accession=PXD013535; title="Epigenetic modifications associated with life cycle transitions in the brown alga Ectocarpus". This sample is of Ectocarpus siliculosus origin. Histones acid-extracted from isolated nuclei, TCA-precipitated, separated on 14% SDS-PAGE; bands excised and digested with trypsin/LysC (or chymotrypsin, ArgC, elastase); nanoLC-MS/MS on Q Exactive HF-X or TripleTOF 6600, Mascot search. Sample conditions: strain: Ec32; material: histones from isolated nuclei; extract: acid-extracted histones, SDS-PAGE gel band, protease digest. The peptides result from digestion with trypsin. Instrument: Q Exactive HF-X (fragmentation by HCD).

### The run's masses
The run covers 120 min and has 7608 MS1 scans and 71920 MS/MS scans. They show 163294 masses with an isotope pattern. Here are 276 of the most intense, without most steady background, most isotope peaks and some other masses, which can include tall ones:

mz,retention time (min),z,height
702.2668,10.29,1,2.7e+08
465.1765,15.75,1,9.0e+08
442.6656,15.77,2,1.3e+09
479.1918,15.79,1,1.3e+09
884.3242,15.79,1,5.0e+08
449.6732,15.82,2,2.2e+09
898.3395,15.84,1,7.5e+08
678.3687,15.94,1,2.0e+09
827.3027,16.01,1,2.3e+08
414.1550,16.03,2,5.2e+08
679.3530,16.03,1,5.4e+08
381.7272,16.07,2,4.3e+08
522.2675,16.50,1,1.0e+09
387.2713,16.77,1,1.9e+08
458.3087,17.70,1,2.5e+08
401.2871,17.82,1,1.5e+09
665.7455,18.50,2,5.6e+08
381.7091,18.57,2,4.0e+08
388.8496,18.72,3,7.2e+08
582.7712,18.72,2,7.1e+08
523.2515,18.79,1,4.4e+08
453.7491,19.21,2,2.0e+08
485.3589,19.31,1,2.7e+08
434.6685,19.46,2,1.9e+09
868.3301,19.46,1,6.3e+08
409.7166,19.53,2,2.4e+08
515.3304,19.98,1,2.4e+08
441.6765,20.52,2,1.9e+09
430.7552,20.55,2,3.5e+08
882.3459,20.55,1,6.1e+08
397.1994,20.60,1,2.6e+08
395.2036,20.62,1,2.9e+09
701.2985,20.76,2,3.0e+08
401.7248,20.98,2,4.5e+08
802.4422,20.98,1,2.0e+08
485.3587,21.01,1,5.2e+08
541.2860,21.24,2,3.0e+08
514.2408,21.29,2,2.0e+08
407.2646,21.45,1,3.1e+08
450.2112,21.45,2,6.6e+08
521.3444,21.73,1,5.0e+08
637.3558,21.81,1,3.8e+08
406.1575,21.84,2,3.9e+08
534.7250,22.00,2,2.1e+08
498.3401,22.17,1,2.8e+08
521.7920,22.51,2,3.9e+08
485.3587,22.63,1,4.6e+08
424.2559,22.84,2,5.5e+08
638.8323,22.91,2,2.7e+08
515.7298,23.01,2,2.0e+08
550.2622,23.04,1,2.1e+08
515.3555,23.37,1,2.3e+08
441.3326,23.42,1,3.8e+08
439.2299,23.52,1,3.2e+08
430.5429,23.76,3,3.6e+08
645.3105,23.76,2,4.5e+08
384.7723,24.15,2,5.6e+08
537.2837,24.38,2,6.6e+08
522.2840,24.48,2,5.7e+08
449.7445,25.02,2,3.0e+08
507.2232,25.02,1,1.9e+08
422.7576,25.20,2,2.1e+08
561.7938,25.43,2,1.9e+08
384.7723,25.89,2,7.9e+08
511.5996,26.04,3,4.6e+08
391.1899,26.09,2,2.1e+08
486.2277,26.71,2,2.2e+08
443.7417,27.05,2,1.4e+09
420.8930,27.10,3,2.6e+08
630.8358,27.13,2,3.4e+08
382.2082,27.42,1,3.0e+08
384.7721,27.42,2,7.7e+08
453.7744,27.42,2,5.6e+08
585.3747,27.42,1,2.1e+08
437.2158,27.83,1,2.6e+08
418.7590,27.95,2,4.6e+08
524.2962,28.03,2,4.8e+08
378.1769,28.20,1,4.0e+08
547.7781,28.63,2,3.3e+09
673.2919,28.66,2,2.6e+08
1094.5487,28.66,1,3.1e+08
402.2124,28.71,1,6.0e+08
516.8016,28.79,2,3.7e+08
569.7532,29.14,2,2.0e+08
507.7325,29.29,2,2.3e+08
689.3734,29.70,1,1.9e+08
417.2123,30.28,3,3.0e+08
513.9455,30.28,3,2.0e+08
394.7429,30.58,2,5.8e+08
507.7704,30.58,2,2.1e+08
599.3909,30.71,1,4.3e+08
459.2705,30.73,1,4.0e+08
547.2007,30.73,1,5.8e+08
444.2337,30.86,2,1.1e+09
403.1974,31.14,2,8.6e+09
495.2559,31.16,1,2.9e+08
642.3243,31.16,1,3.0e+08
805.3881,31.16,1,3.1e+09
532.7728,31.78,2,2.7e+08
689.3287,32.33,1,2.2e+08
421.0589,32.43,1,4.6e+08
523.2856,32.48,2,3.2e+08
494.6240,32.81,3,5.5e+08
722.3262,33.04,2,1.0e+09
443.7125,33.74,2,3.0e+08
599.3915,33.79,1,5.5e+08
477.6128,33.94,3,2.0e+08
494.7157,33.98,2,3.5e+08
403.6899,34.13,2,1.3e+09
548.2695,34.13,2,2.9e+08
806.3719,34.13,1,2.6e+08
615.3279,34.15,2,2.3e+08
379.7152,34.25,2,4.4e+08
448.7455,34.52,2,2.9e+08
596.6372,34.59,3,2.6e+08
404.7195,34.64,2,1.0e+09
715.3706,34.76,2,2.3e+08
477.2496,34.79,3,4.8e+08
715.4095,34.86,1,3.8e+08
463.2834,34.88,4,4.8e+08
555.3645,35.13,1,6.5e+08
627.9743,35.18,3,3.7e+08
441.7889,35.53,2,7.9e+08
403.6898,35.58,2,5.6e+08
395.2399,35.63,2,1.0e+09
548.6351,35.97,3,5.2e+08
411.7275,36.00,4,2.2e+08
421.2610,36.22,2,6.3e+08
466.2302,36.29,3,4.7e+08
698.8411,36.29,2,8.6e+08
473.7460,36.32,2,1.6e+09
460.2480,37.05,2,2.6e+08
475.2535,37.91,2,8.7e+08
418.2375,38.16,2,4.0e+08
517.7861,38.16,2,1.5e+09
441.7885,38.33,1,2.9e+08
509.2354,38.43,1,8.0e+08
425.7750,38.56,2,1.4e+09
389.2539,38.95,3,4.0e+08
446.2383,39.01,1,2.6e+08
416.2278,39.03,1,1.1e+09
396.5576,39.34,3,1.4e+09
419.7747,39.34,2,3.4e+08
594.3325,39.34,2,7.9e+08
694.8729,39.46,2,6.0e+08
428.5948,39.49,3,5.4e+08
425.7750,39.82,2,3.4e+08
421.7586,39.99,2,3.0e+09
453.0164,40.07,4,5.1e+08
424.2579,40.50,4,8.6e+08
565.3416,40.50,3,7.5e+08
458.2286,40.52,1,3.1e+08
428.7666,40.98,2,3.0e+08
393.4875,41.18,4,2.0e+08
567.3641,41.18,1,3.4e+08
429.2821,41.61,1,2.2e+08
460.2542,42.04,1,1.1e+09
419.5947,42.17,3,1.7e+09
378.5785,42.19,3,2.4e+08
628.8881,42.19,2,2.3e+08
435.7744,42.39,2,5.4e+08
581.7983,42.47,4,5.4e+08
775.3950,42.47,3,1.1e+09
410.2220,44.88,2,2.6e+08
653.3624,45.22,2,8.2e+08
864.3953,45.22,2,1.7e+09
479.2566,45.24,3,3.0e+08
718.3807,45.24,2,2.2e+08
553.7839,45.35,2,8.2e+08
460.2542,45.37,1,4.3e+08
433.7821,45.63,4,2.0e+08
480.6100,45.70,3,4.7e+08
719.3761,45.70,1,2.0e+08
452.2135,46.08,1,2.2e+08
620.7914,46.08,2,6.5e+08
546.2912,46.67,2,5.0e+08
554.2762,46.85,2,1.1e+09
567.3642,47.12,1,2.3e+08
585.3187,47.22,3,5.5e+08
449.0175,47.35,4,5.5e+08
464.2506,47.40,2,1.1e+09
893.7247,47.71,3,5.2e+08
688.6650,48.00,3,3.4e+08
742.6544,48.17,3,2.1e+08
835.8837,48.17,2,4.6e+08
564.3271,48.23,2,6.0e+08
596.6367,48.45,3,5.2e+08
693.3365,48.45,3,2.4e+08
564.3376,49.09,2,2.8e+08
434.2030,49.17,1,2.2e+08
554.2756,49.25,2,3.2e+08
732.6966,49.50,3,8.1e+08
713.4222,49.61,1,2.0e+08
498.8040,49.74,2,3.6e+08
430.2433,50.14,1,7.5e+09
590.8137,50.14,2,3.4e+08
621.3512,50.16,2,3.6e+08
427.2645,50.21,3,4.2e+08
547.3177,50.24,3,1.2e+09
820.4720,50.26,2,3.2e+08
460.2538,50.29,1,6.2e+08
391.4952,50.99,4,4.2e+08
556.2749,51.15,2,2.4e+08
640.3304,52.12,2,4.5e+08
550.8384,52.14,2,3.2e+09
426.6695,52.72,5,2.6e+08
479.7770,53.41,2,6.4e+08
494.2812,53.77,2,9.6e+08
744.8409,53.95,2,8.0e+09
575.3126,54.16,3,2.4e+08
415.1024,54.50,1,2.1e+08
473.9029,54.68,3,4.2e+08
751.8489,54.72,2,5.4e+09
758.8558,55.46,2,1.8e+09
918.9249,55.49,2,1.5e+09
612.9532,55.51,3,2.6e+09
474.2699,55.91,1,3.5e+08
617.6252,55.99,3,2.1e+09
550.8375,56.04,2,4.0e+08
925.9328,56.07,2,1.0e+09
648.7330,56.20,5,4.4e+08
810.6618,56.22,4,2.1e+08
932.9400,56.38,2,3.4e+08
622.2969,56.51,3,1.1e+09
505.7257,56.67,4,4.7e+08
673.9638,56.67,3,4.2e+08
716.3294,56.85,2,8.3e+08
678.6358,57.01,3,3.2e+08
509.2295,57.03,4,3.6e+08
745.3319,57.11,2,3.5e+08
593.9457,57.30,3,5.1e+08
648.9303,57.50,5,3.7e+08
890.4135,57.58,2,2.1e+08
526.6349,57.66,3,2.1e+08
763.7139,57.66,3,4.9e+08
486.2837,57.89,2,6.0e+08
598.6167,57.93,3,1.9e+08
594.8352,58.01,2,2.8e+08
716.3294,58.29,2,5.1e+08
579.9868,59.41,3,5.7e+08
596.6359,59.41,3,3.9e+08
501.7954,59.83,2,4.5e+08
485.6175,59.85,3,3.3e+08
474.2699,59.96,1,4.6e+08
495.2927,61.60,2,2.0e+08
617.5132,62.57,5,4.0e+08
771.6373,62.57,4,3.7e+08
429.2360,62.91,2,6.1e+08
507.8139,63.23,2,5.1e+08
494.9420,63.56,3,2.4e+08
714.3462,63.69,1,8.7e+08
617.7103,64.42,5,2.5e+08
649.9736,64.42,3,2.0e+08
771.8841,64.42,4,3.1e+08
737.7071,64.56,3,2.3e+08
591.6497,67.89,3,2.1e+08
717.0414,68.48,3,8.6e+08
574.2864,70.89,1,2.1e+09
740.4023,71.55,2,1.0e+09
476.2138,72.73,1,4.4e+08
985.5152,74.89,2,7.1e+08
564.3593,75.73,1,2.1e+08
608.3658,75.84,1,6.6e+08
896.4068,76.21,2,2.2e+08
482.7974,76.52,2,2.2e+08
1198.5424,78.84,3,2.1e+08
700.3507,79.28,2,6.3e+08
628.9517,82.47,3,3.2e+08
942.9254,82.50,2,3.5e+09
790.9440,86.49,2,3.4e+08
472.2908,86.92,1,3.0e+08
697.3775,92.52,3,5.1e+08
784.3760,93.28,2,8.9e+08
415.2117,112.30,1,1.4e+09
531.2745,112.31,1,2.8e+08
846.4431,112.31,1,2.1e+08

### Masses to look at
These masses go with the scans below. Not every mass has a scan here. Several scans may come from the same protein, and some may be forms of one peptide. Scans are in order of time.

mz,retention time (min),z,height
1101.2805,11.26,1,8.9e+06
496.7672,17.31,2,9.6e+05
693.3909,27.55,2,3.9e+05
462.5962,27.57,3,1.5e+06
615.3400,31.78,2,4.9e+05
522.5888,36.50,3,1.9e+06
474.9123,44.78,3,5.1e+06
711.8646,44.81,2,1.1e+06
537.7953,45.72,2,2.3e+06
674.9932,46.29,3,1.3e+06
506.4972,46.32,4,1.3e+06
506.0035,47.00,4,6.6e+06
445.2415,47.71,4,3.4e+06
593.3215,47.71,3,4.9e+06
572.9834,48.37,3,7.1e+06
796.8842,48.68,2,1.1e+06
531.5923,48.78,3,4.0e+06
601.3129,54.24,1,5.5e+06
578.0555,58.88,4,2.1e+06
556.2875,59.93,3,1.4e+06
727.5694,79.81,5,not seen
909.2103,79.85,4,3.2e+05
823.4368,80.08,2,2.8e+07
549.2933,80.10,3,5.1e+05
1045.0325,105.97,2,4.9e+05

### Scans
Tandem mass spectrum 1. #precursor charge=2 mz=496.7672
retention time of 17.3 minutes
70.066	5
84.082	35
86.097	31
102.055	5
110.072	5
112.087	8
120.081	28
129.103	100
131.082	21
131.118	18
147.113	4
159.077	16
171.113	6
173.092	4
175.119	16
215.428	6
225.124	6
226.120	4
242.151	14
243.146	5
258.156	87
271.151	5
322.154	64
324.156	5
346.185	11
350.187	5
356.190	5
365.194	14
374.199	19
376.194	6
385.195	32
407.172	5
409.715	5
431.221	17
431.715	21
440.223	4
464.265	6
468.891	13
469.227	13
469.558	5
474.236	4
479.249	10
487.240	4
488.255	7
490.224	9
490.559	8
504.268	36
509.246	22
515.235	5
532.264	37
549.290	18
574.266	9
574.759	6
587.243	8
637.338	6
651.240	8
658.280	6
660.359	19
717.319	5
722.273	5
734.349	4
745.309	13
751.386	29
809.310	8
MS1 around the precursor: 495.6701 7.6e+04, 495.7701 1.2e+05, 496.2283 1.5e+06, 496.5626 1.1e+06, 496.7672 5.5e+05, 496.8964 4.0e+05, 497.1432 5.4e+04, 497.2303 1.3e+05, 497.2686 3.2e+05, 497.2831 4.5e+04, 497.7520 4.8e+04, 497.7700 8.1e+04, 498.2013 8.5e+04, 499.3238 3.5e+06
Proposed peptide: LQNKYGNR
Estimated probability: 99%
From: Thylakoid lumen 15.0 kDa protein (oec?, D8LD75)
Fragment assignments: imm K-NH3 at 84.082, imm L/I at 86.097, imm R-NH3 at 112.087, y1 at 175.119, b2-NH3 at 225.124, b2 at 242.151, y2-H2O at 271.151, y3 at 346.185, b3 at 356.190, y6^2 at 376.194, b7^2 at 409.715, y7-NH3^2 at 431.715, y7^2 at 440.223, parent-NH3^2 at 488.255, y4 at 509.246, y5 at 637.338, y6-NH3 at 734.349, y6 at 751.386

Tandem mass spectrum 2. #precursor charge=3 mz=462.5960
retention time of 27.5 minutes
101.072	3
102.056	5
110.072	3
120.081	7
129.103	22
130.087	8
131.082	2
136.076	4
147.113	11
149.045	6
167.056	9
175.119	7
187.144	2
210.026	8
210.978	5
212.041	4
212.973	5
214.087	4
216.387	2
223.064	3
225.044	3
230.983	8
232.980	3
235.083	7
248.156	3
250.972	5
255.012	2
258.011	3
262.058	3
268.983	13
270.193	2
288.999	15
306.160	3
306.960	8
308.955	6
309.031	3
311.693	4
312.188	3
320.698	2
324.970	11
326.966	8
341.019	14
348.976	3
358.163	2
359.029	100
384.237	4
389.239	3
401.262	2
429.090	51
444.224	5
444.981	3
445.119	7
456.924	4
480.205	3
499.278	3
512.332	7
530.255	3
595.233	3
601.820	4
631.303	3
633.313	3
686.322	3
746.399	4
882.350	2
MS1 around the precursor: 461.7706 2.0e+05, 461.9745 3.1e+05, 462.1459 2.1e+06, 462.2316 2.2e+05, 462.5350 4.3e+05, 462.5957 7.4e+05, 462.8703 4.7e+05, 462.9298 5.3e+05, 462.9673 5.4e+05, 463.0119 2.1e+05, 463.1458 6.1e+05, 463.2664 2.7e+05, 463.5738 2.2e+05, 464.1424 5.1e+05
Proposed peptide: RINKQLEDLEK
Estimated probability: 90%
From: Thylakoid lumen 15.0 kDa protein (oec?, D8LD75)
Fragment assignments: imm Q at 101.072, imm E at 102.056, y1-H2O at 129.103, y1-NH3 at 130.087, y1 at 147.113, b4-NH3^2 at 248.156, b2 at 270.193, b5-H2O^2 at 311.693, b5-NH3^2 at 312.188, b5^2 at 320.698, b3 at 384.237, y3 at 389.239, parent-NH3^3 at 456.924, b8^2 at 499.278, b4 at 512.332, y5 at 633.313, y6 at 746.399

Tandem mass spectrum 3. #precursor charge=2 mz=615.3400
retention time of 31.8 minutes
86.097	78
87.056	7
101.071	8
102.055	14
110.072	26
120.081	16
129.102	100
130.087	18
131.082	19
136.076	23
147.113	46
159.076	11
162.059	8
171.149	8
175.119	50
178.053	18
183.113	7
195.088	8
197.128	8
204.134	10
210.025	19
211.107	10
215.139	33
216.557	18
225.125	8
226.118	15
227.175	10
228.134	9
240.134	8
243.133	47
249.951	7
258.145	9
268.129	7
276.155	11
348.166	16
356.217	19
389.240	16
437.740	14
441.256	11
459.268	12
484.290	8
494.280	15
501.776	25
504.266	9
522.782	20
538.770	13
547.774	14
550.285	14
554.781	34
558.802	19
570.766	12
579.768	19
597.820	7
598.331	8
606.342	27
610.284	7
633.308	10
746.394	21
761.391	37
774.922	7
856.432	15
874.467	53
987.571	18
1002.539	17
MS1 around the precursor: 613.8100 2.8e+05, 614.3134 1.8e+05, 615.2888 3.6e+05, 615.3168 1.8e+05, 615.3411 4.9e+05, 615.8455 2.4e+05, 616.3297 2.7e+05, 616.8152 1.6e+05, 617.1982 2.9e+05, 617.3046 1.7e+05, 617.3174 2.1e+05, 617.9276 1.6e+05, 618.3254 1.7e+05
Relative to scan 2, this peptide measures about 156.10 Da lighter. Recurring here: that scan's y1, y3, y5 and y6. Shifted by that mass: that scan's b3 to 228.134 (b2 here).
Proposed peptide: INKQLEDLEK
Estimated probability: 99%
From: Thylakoid lumen 15.0 kDa protein (oec?, D8LD75)
Fragment assignments: imm L/I at 86.097, imm N at 87.056, imm Q at 101.071, imm E at 102.055, y1-H2O at 129.102, y1-NH3 at 130.087, y1 at 147.113, b2-NH3 at 211.107, b2 at 228.134, y2-H2O at 258.145, y2 at 276.155, y3 at 389.240, b4 at 484.290, y8^2 at 501.776, y4 at 504.266, y9-NH3^2 at 550.285, y9^2 at 558.802, y5 at 633.308, y6 at 746.394, y8 at 1002.539

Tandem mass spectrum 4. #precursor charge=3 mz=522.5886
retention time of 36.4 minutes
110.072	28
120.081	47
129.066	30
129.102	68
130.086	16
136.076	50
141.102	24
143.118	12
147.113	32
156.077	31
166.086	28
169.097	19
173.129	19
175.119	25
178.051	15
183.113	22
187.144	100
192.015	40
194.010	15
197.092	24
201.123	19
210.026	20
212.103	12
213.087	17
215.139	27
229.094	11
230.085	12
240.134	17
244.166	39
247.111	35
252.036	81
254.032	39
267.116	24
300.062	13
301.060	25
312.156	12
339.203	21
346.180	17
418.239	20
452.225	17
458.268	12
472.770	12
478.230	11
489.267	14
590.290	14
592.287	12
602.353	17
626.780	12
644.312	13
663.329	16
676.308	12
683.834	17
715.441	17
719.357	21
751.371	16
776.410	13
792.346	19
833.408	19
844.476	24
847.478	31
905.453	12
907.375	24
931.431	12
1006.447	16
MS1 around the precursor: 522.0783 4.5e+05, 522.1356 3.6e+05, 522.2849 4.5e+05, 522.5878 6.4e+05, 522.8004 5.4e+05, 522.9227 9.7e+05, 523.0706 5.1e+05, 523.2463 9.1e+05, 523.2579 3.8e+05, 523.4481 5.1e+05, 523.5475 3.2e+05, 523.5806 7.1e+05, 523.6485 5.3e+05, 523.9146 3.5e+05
Proposed peptide: TIVM(ox)VVDSGDDDRK
Estimated probability: 98%
From: Thylakoid lumen 15.0 kDa protein (oec?, D8LD75)
Fragment assignments: y1-H2O at 129.102, y1-NH3 at 130.086, y1 at 147.113, a2 at 187.144, b2 at 215.139, y3 at 418.239, y11^2 at 626.780, y12-CH4SO^2 at 644.312, y12^2 at 676.308, y7 at 792.346, y8 at 907.375, y9 at 1006.447

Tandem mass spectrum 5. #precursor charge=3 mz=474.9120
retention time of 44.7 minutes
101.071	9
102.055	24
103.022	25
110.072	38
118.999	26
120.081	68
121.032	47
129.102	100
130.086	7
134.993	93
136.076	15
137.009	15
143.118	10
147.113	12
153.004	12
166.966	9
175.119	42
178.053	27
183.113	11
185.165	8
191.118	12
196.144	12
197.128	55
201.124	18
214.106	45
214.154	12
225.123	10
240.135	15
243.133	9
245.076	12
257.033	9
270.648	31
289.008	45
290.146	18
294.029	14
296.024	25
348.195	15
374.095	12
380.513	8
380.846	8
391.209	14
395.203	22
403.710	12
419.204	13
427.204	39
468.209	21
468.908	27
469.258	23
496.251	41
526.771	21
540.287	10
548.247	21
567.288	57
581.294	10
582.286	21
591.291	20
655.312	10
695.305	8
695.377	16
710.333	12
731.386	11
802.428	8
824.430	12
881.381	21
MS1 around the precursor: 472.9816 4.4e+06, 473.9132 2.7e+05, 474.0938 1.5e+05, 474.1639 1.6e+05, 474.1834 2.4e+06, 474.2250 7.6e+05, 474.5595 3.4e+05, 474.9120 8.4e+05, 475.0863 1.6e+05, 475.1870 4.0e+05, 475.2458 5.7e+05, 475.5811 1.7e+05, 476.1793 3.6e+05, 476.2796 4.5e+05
Proposed peptide: QLEDLEKATGYR
Estimated probability: 99%
From: Thylakoid lumen 15.0 kDa protein (oec?, D8LD75)
Fragment assignments: a1 at 101.071, imm E at 102.055, imm Y at 136.076, y1 at 175.119, a2 at 214.154, b2-NH3 at 225.123, y6^2 at 348.195, y3 at 395.203, y7-H2O^2 at 403.710, b4-H2O at 468.209, parent-H2O^3 at 468.908, y8^2 at 469.258, y4 at 496.251, y9^2 at 526.771, y5 at 567.288, b5-H2O at 581.294, y10^2 at 591.291, y6 at 695.377, b6-H2O at 710.333, y7 at 824.430

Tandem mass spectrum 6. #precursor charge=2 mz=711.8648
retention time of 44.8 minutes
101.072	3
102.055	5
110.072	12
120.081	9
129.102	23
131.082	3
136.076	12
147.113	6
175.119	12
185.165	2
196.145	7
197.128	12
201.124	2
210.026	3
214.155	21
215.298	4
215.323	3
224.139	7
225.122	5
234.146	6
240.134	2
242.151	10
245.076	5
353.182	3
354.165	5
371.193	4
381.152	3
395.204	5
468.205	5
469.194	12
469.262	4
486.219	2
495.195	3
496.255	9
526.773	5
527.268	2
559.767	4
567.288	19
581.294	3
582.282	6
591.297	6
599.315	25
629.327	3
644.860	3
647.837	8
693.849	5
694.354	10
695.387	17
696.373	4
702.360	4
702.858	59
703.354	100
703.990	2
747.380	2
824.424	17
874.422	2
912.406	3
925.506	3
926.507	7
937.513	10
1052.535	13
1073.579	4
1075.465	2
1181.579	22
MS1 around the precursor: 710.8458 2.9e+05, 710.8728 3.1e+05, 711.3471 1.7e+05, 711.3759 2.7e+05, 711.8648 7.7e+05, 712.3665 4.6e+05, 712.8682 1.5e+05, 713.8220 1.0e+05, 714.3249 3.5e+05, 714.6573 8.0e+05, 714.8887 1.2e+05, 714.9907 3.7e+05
The same neutral mass as scan 5, in a different charge state and at about the same time. Recurring here: scan 5's y3, y4, y5, y6, y7, y8^2, y9^2 and y10^2.
Proposed peptide: QLEDLEKATGYR
Estimated probability: 99%
From: Thylakoid lumen 15.0 kDa protein (oec?, D8LD75)
Fragment assignments: a1 at 101.072, imm E at 102.055, imm Y at 136.076, y1 at 175.119, a2 at 214.155, b2-H2O at 224.139, b2-NH3 at 225.122, b2 at 242.151, int(ED) at 245.076, b3-H2O at 353.182, b3-NH3 at 354.165, b3 at 371.193, y3 at 395.204, b4-H2O at 468.205, b4-NH3 at 469.194, y8^2 at 469.262, b4 at 486.219, y4 at 496.255, y9^2 at 526.773, y5 at 567.288, b5-H2O at 581.294, b5-NH3 at 582.282, y10^2 at 591.297, y11^2 at 647.837, y6 at 695.387, parent-H2O^2 at 702.858, parent-NH3^2 at 703.354, y7 at 824.424, y8 at 937.513, y9 at 1052.535, y10 at 1181.579

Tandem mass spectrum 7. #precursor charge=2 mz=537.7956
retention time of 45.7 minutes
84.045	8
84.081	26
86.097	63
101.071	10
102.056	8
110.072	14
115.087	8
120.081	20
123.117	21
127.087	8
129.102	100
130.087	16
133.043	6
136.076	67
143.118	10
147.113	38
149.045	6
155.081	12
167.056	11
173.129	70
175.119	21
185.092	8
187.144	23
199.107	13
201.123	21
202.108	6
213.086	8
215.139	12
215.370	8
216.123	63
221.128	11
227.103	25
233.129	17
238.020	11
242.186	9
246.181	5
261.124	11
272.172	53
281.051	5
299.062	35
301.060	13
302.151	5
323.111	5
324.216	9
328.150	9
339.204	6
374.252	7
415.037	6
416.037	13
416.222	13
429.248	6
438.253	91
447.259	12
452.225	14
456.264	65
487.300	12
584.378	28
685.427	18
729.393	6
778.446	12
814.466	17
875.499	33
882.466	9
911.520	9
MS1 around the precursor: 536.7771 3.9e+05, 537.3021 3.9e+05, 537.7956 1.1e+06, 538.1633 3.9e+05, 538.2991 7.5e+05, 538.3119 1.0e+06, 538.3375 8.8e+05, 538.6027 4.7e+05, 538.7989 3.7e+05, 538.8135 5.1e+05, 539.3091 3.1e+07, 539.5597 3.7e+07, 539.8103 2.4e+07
Proposed peptide: YPETPGLAVK
Estimated probability: 99%
From: Thylakoid lumen 15.0 kDa protein (oec?, D8LD75)
Fragment assignments: imm E-H2O at 84.045, imm K-NH3 at 84.081, imm L/I at 86.097, imm E at 102.056, y1-H2O at 129.102, y1-NH3 at 130.087, imm Y at 136.076, y1 at 147.113, a2 at 233.129, y2 at 246.181, b2 at 261.124, int(PET) at 328.150, int(PGLA) at 339.204, y9-H2O^2 at 447.259, y9^2 at 456.264, y6 at 584.378, y7 at 685.427, y8 at 814.466, y9 at 911.520

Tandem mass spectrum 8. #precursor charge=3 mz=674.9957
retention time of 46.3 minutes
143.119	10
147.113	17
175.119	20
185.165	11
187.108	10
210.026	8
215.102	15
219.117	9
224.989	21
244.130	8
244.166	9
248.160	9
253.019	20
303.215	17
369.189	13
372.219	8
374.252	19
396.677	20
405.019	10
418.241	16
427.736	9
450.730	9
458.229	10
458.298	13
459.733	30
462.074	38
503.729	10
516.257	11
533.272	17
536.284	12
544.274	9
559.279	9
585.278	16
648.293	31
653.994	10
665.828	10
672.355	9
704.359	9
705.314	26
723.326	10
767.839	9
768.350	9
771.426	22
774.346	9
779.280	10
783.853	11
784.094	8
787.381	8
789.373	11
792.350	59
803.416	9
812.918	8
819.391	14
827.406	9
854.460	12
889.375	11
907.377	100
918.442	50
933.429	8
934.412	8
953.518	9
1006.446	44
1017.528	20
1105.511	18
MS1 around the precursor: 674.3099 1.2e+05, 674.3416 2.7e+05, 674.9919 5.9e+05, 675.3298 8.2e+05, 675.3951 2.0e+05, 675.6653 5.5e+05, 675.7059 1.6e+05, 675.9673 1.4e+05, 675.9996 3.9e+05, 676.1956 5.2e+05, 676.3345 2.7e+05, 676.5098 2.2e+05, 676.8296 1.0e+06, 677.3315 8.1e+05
Against scan 4, the neutral mass is about 457.22 Da heavier. Shared peaks include scan 4's y1, y3, y7, y8 and y9. Moved by the same mass: that scan's b2 to 672.355 (b6 here).
Proposed peptide: VDDKTIVM(ox)VVDSGDDDRK
Estimated probability: 99%
From: Thylakoid lumen 15.0 kDa protein (oec?, D8LD75)
Fragment assignments: y1 at 147.113, a2 at 187.108, b2 at 215.102, int(DK) at 244.130, y2 at 303.215, y7^2 at 396.677, y3 at 418.241, b8-H2O^2 at 450.730, b4 at 458.229, b8^2 at 459.733, y9^2 at 503.729, y4 at 533.272, b5 at 559.279, y5 at 648.293, b6 at 672.355, y6 at 705.314, b7 at 771.426, y7-H2O at 774.346, y7 at 792.350, b8-CH4SO at 854.460, y8-H2O at 889.375, y8 at 907.377, y9 at 1006.446, b9 at 1017.528, y10 at 1105.511

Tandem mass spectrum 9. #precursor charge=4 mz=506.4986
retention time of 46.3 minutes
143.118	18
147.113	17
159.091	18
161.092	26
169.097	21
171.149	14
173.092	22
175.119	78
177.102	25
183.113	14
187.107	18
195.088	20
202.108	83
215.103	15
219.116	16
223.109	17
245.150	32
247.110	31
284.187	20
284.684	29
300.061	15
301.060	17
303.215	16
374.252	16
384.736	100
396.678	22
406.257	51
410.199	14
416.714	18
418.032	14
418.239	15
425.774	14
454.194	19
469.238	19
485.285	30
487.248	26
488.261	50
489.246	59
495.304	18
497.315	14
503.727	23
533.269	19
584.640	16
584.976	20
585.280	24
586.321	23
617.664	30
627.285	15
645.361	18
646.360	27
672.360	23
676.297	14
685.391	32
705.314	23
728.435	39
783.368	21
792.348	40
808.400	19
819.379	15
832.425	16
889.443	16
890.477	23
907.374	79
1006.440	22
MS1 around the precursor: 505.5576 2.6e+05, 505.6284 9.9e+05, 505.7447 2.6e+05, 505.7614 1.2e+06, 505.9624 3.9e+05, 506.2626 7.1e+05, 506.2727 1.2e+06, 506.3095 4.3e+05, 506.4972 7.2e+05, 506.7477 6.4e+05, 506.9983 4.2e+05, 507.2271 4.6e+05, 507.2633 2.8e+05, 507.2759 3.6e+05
The same neutral mass as scan 8, at another charge and at about the same time. Shared peaks include scan 8's y3, y4, y6, y7, y7^2, y8, y9 and y9^2.
Proposed peptide: VDDKTIVM(ox)VVDSGDDDRK
Estimated probability: 99%
From: Thylakoid lumen 15.0 kDa protein (oec?, D8LD75)
Fragment assignments: y1 at 147.113, a2 at 187.107, b2 at 215.103, y2 at 303.215, y7^2 at 396.678, y3 at 418.239, y8^2 at 454.194, y9^2 at 503.727, y4 at 533.269, b6 at 672.360, y6 at 705.314, y14^2 at 783.368, y7 at 792.348, y8 at 907.374, y9 at 1006.440

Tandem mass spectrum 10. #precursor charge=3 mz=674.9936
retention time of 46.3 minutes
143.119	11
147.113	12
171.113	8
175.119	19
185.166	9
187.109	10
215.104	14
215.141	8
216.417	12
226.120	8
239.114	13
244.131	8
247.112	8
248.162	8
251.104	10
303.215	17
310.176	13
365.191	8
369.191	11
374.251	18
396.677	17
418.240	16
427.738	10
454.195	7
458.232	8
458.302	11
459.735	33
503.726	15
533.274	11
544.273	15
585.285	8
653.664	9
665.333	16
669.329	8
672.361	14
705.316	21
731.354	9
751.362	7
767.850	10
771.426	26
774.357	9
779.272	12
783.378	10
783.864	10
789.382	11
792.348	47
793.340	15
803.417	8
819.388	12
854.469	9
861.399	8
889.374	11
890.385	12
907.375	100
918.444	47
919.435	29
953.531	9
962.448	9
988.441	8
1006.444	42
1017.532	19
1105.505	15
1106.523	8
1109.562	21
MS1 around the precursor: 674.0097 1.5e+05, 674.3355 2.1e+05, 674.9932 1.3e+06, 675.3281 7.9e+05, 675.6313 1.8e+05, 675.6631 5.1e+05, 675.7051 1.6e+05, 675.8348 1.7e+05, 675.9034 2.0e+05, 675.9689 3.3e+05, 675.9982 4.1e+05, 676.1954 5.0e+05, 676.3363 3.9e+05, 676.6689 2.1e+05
Same precursor as scan 8 and at about the same time. Recurring here: that scan's y4, y6, y7, y7^2, y8, y9, y9^2 and y10.
Proposed peptide: VDDKTIVM(ox)VVDSGDDDRK
Estimated probability: 99%
From: Thylakoid lumen 15.0 kDa protein (oec?, D8LD75)
Fragment assignments: y1 at 147.113, a2 at 187.109, b2 at 215.104, int(TI) at 215.141, int(DK) at 244.131, int(VM(ox)) at 247.112, y2 at 303.215, y7^2 at 396.677, y3 at 418.240, y8^2 at 454.195, b4 at 458.232, b8^2 at 459.735, y9^2 at 503.726, y4 at 533.274, parent-CH4SO^3 at 653.664, parent-NH3^3 at 669.329, b6 at 672.361, y6 at 705.316, b7 at 771.426, y14^2 at 783.378, y7 at 792.348, b8-CH4SO at 854.469, y8-H2O at 889.374, y8 at 907.375, b9-CH4SO at 953.531, y17^2 at 962.448, y9-H2O at 988.441, y9 at 1006.444, b9 at 1017.532, y10 at 1105.505

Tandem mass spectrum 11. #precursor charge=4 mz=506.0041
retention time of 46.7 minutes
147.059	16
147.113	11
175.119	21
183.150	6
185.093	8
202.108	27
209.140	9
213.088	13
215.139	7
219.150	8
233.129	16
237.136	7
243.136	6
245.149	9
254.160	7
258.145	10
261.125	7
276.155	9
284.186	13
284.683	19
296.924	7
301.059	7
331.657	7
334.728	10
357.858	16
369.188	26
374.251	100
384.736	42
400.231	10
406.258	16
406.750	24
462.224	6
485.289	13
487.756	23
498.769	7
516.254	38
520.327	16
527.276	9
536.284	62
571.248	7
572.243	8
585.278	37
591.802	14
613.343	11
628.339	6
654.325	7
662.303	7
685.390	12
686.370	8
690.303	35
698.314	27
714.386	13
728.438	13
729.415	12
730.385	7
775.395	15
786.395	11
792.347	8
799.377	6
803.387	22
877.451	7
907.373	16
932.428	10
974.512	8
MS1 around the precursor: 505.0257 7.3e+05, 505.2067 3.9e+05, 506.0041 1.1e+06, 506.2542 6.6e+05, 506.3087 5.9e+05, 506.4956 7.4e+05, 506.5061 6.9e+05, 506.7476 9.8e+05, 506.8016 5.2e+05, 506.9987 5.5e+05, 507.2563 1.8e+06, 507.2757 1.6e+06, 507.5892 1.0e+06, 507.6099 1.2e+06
Proposed peptide: VDDK(me)TIVMVVDSGDDDRK
Estimated probability: 25%
From: Thylakoid lumen 15.0 kDa protein (oec?, D8LD75), if the peptide is right
Fragment assignments: y1 at 147.113, y3-H2O at 400.231, b6 at 686.370, y7 at 792.347, y8 at 907.373

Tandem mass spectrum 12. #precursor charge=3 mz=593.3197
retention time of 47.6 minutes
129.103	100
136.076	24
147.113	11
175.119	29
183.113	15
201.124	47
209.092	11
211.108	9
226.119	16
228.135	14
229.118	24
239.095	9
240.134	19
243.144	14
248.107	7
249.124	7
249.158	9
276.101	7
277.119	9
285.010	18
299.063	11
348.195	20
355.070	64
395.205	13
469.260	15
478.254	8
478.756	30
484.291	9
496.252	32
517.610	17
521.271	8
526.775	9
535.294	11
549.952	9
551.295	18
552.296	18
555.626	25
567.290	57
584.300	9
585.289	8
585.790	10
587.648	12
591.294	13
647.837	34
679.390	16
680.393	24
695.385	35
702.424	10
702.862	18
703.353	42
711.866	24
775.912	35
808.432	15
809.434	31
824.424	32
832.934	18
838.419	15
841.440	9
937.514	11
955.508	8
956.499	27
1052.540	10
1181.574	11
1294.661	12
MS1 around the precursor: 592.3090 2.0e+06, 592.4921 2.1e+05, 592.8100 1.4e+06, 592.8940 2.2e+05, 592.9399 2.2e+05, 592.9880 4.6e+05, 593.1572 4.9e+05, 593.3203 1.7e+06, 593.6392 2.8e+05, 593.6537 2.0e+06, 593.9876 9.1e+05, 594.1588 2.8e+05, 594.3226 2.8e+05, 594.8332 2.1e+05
Against scan 6, the neutral mass is about 355.22 Da heavier. Shared peaks include scan 6's y7, y8, y8^2, y9, y9^2, y10, y10^2 and y11^2. Shifted by that mass: scan 6's b4 to 841.440 (b7 here).
Proposed peptide: INKQLEDLEKATGYR
Estimated probability: 99%
From: Thylakoid lumen 15.0 kDa protein (oec?, D8LD75)
Fragment assignments: imm Y at 136.076, y1 at 175.119, int(DL-CO) at 201.124, b2-NH3 at 211.108, b2 at 228.135, int(DL) at 229.118, int(NK) at 243.144, y6^2 at 348.195, y3 at 395.205, y8^2 at 469.260, b4 at 484.291, y4 at 496.252, y13^3 at 517.610, y9^2 at 526.775, y14^3 at 555.626, y5 at 567.290, parent-NH3^3 at 587.648, y10^2 at 591.294, y11^2 at 647.837, y6 at 695.385, y12-H2O^2 at 702.862, y12-NH3^2 at 703.353, y12^2 at 711.866, y13^2 at 775.912, y7 at 824.424, y14^2 at 832.934, b7 at 841.440, y8 at 937.514, y9 at 1052.540, y10 at 1181.574, y11 at 1294.661

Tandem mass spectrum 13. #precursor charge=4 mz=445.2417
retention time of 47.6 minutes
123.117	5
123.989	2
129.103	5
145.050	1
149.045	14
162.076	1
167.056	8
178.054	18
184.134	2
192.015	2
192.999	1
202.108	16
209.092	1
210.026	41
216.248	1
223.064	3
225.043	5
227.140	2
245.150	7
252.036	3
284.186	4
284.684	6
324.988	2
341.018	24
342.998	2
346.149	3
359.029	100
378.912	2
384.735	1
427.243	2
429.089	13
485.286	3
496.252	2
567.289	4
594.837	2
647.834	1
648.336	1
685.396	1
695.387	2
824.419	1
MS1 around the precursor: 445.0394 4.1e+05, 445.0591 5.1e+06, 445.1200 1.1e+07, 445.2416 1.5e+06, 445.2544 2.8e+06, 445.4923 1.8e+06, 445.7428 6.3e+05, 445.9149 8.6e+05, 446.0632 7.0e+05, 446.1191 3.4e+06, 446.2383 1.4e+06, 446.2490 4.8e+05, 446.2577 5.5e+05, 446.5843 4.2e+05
The same neutral mass as scan 12, in a different charge state and at about the same time. The peaks in common include scan 12's y4, y5, y6, y7 and y11^2.
Proposed peptide: INKQLEDLEKATGYR
Estimated probability: 90%
From: Thylakoid lumen 15.0 kDa protein (oec?, D8LD75)
Fragment assignments: y4 at 496.252, y5 at 567.289, y11^2 at 647.834, y11^2 M+1 at 648.336, y6 at 695.387, y7 at 824.419

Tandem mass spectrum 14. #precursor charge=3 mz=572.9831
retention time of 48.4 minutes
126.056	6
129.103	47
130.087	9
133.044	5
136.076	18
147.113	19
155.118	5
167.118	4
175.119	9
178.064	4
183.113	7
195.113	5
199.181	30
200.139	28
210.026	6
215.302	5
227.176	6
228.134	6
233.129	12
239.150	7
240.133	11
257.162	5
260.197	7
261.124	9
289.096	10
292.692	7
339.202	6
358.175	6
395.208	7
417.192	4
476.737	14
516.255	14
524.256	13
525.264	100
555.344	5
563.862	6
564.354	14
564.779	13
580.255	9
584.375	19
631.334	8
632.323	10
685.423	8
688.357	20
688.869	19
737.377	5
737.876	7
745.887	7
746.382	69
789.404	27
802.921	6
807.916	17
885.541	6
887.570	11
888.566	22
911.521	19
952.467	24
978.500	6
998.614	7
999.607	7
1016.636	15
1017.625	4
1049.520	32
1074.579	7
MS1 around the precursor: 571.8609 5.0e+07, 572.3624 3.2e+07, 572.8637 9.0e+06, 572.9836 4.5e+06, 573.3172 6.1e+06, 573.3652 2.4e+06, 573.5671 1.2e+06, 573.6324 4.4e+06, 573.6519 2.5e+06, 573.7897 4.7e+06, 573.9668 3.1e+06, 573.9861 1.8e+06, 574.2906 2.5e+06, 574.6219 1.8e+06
Relative to scan 7, this peptide measures about 642.35 Da heavier. Shared peaks include that scan's y1, y6, y7 and y9.
Proposed peptide: LLC(cam)QKYPETPGLAVK
Estimated probability: 90%
From: Thylakoid lumen 15.0 kDa protein (oec?, D8LD75)
Fragment assignments: y1-H2O at 129.103, y1-NH3 at 130.087, imm C(cam) at 133.044, imm Y at 136.076, y1 at 147.113, a2 at 199.181, b2 at 227.176, y6^2 at 292.692, int(PGLA) at 339.202, int(C(cam)QK) at 417.192, int(C(cam)QKY) at 580.255, y6 at 584.375, y7 at 685.423, y13-NH3^2 at 737.377, y13-NH3^2 M+1 at 737.876, y13^2 at 745.887, y9 at 911.521, y10 at 1074.579

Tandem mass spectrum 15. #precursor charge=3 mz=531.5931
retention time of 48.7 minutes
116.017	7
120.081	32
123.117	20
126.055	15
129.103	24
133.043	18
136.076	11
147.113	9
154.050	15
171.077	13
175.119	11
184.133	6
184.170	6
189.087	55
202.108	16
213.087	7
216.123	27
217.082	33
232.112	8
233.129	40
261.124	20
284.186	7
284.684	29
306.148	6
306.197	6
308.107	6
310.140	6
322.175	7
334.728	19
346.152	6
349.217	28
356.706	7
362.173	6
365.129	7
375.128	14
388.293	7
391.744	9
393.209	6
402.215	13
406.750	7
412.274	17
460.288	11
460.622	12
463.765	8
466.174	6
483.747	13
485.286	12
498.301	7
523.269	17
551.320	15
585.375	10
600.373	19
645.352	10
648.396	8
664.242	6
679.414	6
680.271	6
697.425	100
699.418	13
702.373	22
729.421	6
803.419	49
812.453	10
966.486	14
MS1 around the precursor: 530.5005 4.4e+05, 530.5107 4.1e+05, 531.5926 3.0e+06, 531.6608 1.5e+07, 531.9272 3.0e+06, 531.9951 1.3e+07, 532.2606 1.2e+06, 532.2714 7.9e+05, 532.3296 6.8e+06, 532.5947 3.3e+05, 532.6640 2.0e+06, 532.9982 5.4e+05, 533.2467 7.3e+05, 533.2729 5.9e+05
Proposed peptide: SETGFC(cam)VDPPDLKK
Estimated probability: 90%
From: Thylakoid lumen 15.0 kDa protein (oec?, D8LD75)
Fragment assignments: imm F at 120.081, y1-H2O at 129.103, imm C(cam) at 133.043, y1 at 147.113, a2 at 189.087, b2 at 217.082, int(TGF) at 306.148, int(DPP) at 310.140, y6^2 at 349.217, int(GFC(cam)) at 365.129, y3 at 388.293, int(TGFC(cam)) at 466.174, int(PPDLK) at 551.320, y5 at 600.373, b6-H2O at 664.242, y6-H2O at 679.414, y6 at 697.425, y7 at 812.453

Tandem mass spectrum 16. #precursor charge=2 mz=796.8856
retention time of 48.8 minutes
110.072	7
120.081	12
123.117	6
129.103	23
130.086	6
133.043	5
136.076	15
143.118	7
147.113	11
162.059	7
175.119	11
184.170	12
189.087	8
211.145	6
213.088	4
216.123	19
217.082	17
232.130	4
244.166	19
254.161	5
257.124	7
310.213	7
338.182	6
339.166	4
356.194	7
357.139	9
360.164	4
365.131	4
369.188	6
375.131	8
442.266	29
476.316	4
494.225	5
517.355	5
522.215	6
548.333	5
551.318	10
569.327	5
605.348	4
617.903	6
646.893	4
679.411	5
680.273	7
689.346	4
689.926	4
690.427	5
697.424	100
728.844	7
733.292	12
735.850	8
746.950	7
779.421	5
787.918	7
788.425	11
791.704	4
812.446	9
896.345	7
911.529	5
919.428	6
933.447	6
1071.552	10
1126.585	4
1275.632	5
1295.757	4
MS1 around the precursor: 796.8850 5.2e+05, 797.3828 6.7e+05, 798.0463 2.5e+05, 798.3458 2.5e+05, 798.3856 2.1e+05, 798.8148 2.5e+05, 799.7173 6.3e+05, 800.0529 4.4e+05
Same neutral mass as scan 15, in a different charge state and at about the same time. The peaks in common include scan 15's b2, y1, y6 and y7.
Proposed peptide: SETGFC(cam)VDPPDLKK
Estimated probability: 99%
From: Thylakoid lumen 15.0 kDa protein (oec?, D8LD75)
Fragment assignments: imm F at 120.081, y1-H2O at 129.103, y1-NH3 at 130.086, imm C(cam) at 133.043, y1 at 147.113, a2 at 189.087, b2 at 217.082, b4-H2O at 357.139, int(GFC(cam)) at 365.131, int(C(cam)VD) at 375.131, a5 at 494.225, b5 at 522.215, int(PPDLK) at 551.318, y6-H2O at 679.411, y6 at 697.424, y7 at 812.446, b8 at 896.345, y8 at 911.529, y9 at 1071.552, y11 at 1275.632

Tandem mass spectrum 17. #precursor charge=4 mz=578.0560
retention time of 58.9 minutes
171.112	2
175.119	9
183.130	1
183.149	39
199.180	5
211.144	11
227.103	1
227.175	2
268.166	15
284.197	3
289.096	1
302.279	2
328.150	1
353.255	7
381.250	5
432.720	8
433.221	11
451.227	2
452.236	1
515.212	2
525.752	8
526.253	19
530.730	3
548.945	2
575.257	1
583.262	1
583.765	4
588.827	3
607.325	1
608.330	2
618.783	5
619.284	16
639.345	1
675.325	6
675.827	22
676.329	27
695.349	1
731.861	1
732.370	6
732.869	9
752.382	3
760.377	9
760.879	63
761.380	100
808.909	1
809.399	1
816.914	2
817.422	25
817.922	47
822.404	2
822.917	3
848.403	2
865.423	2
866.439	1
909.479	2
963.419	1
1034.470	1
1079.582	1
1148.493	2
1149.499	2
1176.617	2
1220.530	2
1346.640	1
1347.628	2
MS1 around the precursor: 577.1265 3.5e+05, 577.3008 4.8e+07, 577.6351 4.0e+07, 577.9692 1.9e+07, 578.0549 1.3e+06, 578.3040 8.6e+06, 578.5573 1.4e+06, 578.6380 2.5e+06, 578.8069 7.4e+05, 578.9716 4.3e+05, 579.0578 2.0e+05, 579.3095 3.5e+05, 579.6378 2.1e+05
Proposed peptide: LLC(cam)QKYPETPGLAVKDYWK
Estimated probability: 90%
From: Thylakoid lumen 15.0 kDa protein (oec?, D8LD75)
Fragment assignments: a2 at 199.180, b2 at 227.175, b7^2 at 452.236, y10^2 at 588.827, y11^2 at 639.345, y12-NH3^2 at 695.349, y13^2 at 752.382, y7 at 909.479, y9 at 1079.582

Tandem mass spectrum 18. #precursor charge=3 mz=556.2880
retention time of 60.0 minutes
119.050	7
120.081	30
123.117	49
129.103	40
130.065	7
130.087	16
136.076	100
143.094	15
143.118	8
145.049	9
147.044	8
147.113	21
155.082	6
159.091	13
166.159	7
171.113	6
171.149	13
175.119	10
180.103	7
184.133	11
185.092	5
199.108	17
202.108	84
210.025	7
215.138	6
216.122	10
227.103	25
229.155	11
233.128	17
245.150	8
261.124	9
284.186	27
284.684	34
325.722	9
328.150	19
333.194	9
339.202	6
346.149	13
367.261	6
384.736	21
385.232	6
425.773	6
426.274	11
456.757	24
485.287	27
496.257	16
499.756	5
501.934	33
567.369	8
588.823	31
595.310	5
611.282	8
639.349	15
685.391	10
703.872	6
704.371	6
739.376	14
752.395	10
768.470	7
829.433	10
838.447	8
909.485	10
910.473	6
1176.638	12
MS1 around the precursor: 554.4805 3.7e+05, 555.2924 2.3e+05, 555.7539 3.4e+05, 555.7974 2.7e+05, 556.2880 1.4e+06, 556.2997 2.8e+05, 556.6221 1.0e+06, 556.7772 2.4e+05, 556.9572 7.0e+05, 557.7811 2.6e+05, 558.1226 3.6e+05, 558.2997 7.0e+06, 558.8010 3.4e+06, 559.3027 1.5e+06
Compared with scan 7, this peptide measures about 592.27 Da heavier. Recurring here: scan 7's b2 and y1. Moved by the same mass, divided by the ion's charge: that scan's y2 to 838.447 (y6 here), y6 to 1176.638 (y10 here), y9^2 to 752.395 (y13^2 here).
Proposed peptide: YPETPGLAVKDYWK
Estimated probability: 99%
From: Thylakoid lumen 15.0 kDa protein (oec?, D8LD75)
Fragment assignments: y1-H2O at 129.103, y1-NH3 at 130.087, imm Y at 136.076, y1 at 147.113, imm W at 159.091, a2 at 233.128, b2 at 261.124, int(PET) at 328.150, y2 at 333.194, int(PGLA) at 339.202, y3 at 496.257, y13^3 at 501.934, y10^2 at 588.823, int(PETPGL) at 595.310, y4 at 611.282, y11^2 at 639.349, y12^2 at 703.872, y12^2 M+1 at 704.371, y5 at 739.376, y13^2 at 752.395, y6 at 838.447, y7 at 909.485, b9-H2O at 910.473, y10 at 1176.638

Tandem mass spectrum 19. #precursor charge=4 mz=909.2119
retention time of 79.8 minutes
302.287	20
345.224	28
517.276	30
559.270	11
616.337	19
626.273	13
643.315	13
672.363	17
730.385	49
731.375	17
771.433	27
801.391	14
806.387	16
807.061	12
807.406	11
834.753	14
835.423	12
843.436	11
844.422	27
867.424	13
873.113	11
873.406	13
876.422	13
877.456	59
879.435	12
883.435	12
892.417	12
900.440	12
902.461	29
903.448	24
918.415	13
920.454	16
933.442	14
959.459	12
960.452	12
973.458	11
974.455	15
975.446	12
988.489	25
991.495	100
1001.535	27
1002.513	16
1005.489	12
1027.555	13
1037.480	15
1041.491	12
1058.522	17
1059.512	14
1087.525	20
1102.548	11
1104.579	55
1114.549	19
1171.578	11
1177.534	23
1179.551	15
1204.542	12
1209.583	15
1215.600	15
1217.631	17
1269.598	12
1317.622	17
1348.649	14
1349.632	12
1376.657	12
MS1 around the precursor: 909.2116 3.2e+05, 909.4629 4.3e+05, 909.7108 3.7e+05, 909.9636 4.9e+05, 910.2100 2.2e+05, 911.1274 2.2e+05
Against scan 8, the neutral mass is about 1610.85 Da heavier. The peaks in common include scan 8's b5, b6 and b7.
Proposed peptide: VDDKTIVMVVDSGDDDRKSGAVNILNFNVGDGLR
Estimated probability: 90%
From: Thylakoid lumen 15.0 kDa protein (oec?, D8LD75)
Fragment assignments: y3 at 345.224, y5 at 517.276, b5 at 559.270, y6 at 616.337, b12-NH3^2 at 643.315, b6 at 672.363, y7 at 730.385, b7 at 771.433, b23^3 at 806.387, y23^3 at 807.061, y8 at 877.456, b8 at 902.461, y9-NH3 at 974.455, y9 at 991.495, b9 at 1001.535, b21^2 at 1102.548, y10 at 1104.579

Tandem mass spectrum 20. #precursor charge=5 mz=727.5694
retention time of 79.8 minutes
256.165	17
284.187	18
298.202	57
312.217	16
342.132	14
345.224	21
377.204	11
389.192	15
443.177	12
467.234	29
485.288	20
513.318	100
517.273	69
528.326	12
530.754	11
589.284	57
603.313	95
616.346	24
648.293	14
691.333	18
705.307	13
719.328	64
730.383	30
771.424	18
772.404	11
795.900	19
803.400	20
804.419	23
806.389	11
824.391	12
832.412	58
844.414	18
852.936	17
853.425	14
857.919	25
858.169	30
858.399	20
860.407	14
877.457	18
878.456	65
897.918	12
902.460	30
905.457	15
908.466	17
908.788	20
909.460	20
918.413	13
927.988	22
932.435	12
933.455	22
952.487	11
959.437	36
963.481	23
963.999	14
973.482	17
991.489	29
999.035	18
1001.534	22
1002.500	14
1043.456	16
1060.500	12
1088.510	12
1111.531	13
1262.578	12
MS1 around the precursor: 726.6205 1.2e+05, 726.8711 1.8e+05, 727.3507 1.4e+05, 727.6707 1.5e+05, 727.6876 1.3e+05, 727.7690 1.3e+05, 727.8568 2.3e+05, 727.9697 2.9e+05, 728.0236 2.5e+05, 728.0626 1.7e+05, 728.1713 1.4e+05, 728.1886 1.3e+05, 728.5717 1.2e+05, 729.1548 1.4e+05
Same neutral mass as scan 19, at another charge and at about the same time. Shared peaks include scan 19's b9, b23^3, y3, y5, y6, y7, y8 and y9.
Proposed peptide: VDDKTIVMVVDSGDDDRKSGAVNILNFNVGDGLR
Estimated probability: 90%
From: Thylakoid lumen 15.0 kDa protein (oec?, D8LD75)
Fragment assignments: y3 at 345.224, b7-H2O^2 at 377.204, y5 at 517.273, y6 at 616.346, y7 at 730.383, b7 at 771.424, b23^3 at 806.389, y8 at 877.457, b8 at 902.460, y9-H2O at 973.482, y9 at 991.489, b9 at 1001.534

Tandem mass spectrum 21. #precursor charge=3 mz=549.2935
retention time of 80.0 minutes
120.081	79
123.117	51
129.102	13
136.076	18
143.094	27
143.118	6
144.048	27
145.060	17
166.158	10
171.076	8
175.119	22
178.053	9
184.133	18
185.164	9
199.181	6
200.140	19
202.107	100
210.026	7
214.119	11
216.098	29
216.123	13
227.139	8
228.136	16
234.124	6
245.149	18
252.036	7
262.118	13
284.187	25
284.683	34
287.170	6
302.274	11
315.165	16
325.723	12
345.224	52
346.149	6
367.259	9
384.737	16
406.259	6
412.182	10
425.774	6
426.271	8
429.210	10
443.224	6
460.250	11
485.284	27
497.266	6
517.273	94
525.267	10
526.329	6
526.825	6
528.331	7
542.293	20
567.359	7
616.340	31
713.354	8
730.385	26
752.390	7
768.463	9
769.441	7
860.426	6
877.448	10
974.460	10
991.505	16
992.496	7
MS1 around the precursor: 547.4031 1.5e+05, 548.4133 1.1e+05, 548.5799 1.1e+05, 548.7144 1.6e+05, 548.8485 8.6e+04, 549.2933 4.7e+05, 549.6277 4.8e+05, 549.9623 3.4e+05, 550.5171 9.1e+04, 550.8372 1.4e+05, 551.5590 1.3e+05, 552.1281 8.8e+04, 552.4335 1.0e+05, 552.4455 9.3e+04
Compared with scan 20, this peptide measures about 1987.95 Da lighter. Shared peaks include that scan's y3, y5, y6, y7, y8 and y9.
Proposed peptide: SGAVNILNFNVGDGLR
Estimated probability: 99%
From: Thylakoid lumen 15.0 kDa protein (oec?, D8LD75)
Fragment assignments: imm F at 120.081, b2 at 145.060, y1 at 175.119, int(NI-CO) at 200.140, int(VN) at 214.119, b3 at 216.098, int(NI) at 228.136, int(NF-CO) at 234.124, int(NF) at 262.118, a4 at 287.170, b4 at 315.165, y3 at 345.224, b5-NH3 at 412.182, b5 at 429.210, y4-NH3 at 443.224, y4 at 460.250, y5 at 517.273, b6-NH3 at 525.267, b6 at 542.293, y6 at 616.340, y7-NH3 at 713.354, y7 at 730.385, b8-NH3 at 752.390, y8-NH3 at 860.426, y8 at 877.448, y9-NH3 at 974.460, y9 at 991.505

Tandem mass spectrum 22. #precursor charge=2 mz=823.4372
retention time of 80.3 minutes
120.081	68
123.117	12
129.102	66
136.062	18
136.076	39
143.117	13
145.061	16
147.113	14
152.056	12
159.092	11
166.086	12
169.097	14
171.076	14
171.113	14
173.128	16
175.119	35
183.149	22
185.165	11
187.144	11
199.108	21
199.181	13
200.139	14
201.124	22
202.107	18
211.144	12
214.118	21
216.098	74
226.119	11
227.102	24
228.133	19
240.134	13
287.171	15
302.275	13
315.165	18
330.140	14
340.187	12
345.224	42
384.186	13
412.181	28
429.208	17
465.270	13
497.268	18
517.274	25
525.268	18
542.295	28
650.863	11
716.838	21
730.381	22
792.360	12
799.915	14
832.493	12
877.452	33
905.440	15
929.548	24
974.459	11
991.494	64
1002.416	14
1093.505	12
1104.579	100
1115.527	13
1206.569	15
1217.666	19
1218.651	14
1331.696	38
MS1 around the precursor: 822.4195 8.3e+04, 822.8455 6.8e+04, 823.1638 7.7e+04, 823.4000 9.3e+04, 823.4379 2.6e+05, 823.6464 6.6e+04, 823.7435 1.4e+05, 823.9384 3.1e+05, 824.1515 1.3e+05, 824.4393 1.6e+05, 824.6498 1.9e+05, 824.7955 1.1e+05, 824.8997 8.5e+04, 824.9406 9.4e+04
Same neutral mass as scan 21, in a different charge state and at about the same time. Recurring here: that scan's b5, b6, y1, y3, y5, y7, y8 and y9.
Proposed peptide: SGAVNILNFNVGDGLR
Estimated probability: 99%
From: Thylakoid lumen 15.0 kDa protein (oec?, D8LD75)
Fragment assignments: imm F at 120.081, int(AV-CO) at 143.117, b2 at 145.061, int(AV) at 171.113, y1 at 175.119, int(NI-CO) at 200.139, int(VN) at 214.118, b3 at 216.098, int(NI) at 228.133, a4 at 287.171, b4 at 315.165, y3 at 345.224, b5-NH3 at 412.181, b5 at 429.208, y5 at 517.274, b6-NH3 at 525.268, b6 at 542.295, y7 at 730.381, y8 at 877.452, y9-NH3 at 974.459, y9 at 991.494, y10 at 1104.579, y11 at 1217.666, y12 at 1331.696

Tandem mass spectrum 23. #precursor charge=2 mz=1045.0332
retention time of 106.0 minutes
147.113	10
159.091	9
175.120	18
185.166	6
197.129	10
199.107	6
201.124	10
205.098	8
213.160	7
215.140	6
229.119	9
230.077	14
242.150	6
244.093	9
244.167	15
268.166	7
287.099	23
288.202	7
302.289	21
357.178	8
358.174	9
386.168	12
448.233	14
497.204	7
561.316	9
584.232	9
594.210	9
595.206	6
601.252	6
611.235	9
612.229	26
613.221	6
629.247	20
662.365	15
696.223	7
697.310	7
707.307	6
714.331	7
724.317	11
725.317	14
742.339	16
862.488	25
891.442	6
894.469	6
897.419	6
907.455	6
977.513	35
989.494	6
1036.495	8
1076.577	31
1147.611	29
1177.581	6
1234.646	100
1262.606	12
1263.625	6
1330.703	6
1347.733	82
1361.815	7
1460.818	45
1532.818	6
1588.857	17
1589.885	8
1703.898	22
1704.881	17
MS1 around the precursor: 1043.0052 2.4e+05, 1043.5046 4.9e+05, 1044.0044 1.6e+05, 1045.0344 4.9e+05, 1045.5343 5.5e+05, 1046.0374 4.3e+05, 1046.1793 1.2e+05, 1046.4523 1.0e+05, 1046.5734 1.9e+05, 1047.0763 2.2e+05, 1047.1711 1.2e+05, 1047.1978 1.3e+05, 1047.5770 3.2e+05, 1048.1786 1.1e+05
Proposed peptide: DNGVDGAIISAVDSITLC(cam)LR
Estimated probability: 99%
From: Thylakoid lumen 15.0 kDa protein (oec?, D8LD75)
Fragment assignments: y1 at 175.120, int(IT-H2O) at 197.129, int(IS) at 201.124, int(IT) at 215.140, b2 at 230.077, int(GAI) at 242.150, int(DGA) at 244.093, b3 at 287.099, y2 at 288.202, int(DGAI) at 357.178, a4 at 358.174, b4 at 386.168, y3 at 448.233, y4 at 561.316, b7-H2O at 611.235, b7-NH3 at 612.229, b7 at 629.247, y5 at 662.365, b8-H2O at 724.317, b8-NH3 at 725.317, b8 at 742.339, y7 at 862.488, y8 at 977.513, y9 at 1076.577, y10 at 1147.611, y11 at 1234.646, y12-NH3 at 1330.703, y12 at 1347.733, y13 at 1460.818, y15 at 1588.857, y16 at 1703.898

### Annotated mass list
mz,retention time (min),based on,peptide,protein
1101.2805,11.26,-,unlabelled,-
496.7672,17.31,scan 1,LQNKYGNR,oec?
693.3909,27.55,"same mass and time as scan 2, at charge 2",RINKQLEDLEK,oec?
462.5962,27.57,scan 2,RINKQLEDLEK,oec?
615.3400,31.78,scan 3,INKQLEDLEK,oec?
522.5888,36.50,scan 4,TIVM(ox)VVDSGDDDRK,oec?
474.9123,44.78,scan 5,QLEDLEKATGYR,oec?
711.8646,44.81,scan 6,QLEDLEKATGYR,oec?
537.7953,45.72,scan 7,YPETPGLAVK,oec?
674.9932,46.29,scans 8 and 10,VDDKTIVM(ox)VVDSGDDDRK,oec?
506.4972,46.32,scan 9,VDDKTIVM(ox)VVDSGDDDRK,oec?
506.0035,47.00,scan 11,VDDK(me)TIVMVVDSGDDDRK (only a guess),"oec?, if the peptide is right"
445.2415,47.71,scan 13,INKQLEDLEKATGYR,oec?
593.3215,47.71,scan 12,INKQLEDLEKATGYR,oec?
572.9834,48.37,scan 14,LLC(cam)QKYPETPGLAVK,oec?
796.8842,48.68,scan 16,SETGFC(cam)VDPPDLKK,oec?
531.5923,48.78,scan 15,SETGFC(cam)VDPPDLKK,oec?
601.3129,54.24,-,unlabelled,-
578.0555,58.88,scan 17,LLC(cam)QKYPETPGLAVKDYWK,oec?
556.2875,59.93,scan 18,YPETPGLAVKDYWK,oec?
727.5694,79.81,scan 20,VDDKTIVMVVDSGDDDRKSGAVNILNFNVGDGLR,oec?
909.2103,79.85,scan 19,VDDKTIVMVVDSGDDDRKSGAVNILNFNVGDGLR,oec?
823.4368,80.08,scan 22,SGAVNILNFNVGDGLR,oec?
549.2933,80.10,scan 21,SGAVNILNFNVGDGLR,oec?
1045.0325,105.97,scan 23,DNGVDGAIISAVDSITLC(cam)LR,oec?

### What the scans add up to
- Scans 1, 2, 3, 4, 5, 6, 7, 8, 9, 10, 12, 13, 14, 15, 16, 17, 18, 19, 20, 21, 22 and 23: 15 peptides of Thylakoid lumen 15.0 kDa protein (oec?, D8LD75). These scans cover residues 129-144, 147-199, 210-217 and 222-255 of its 269 residues. Scan 11 may belong here too.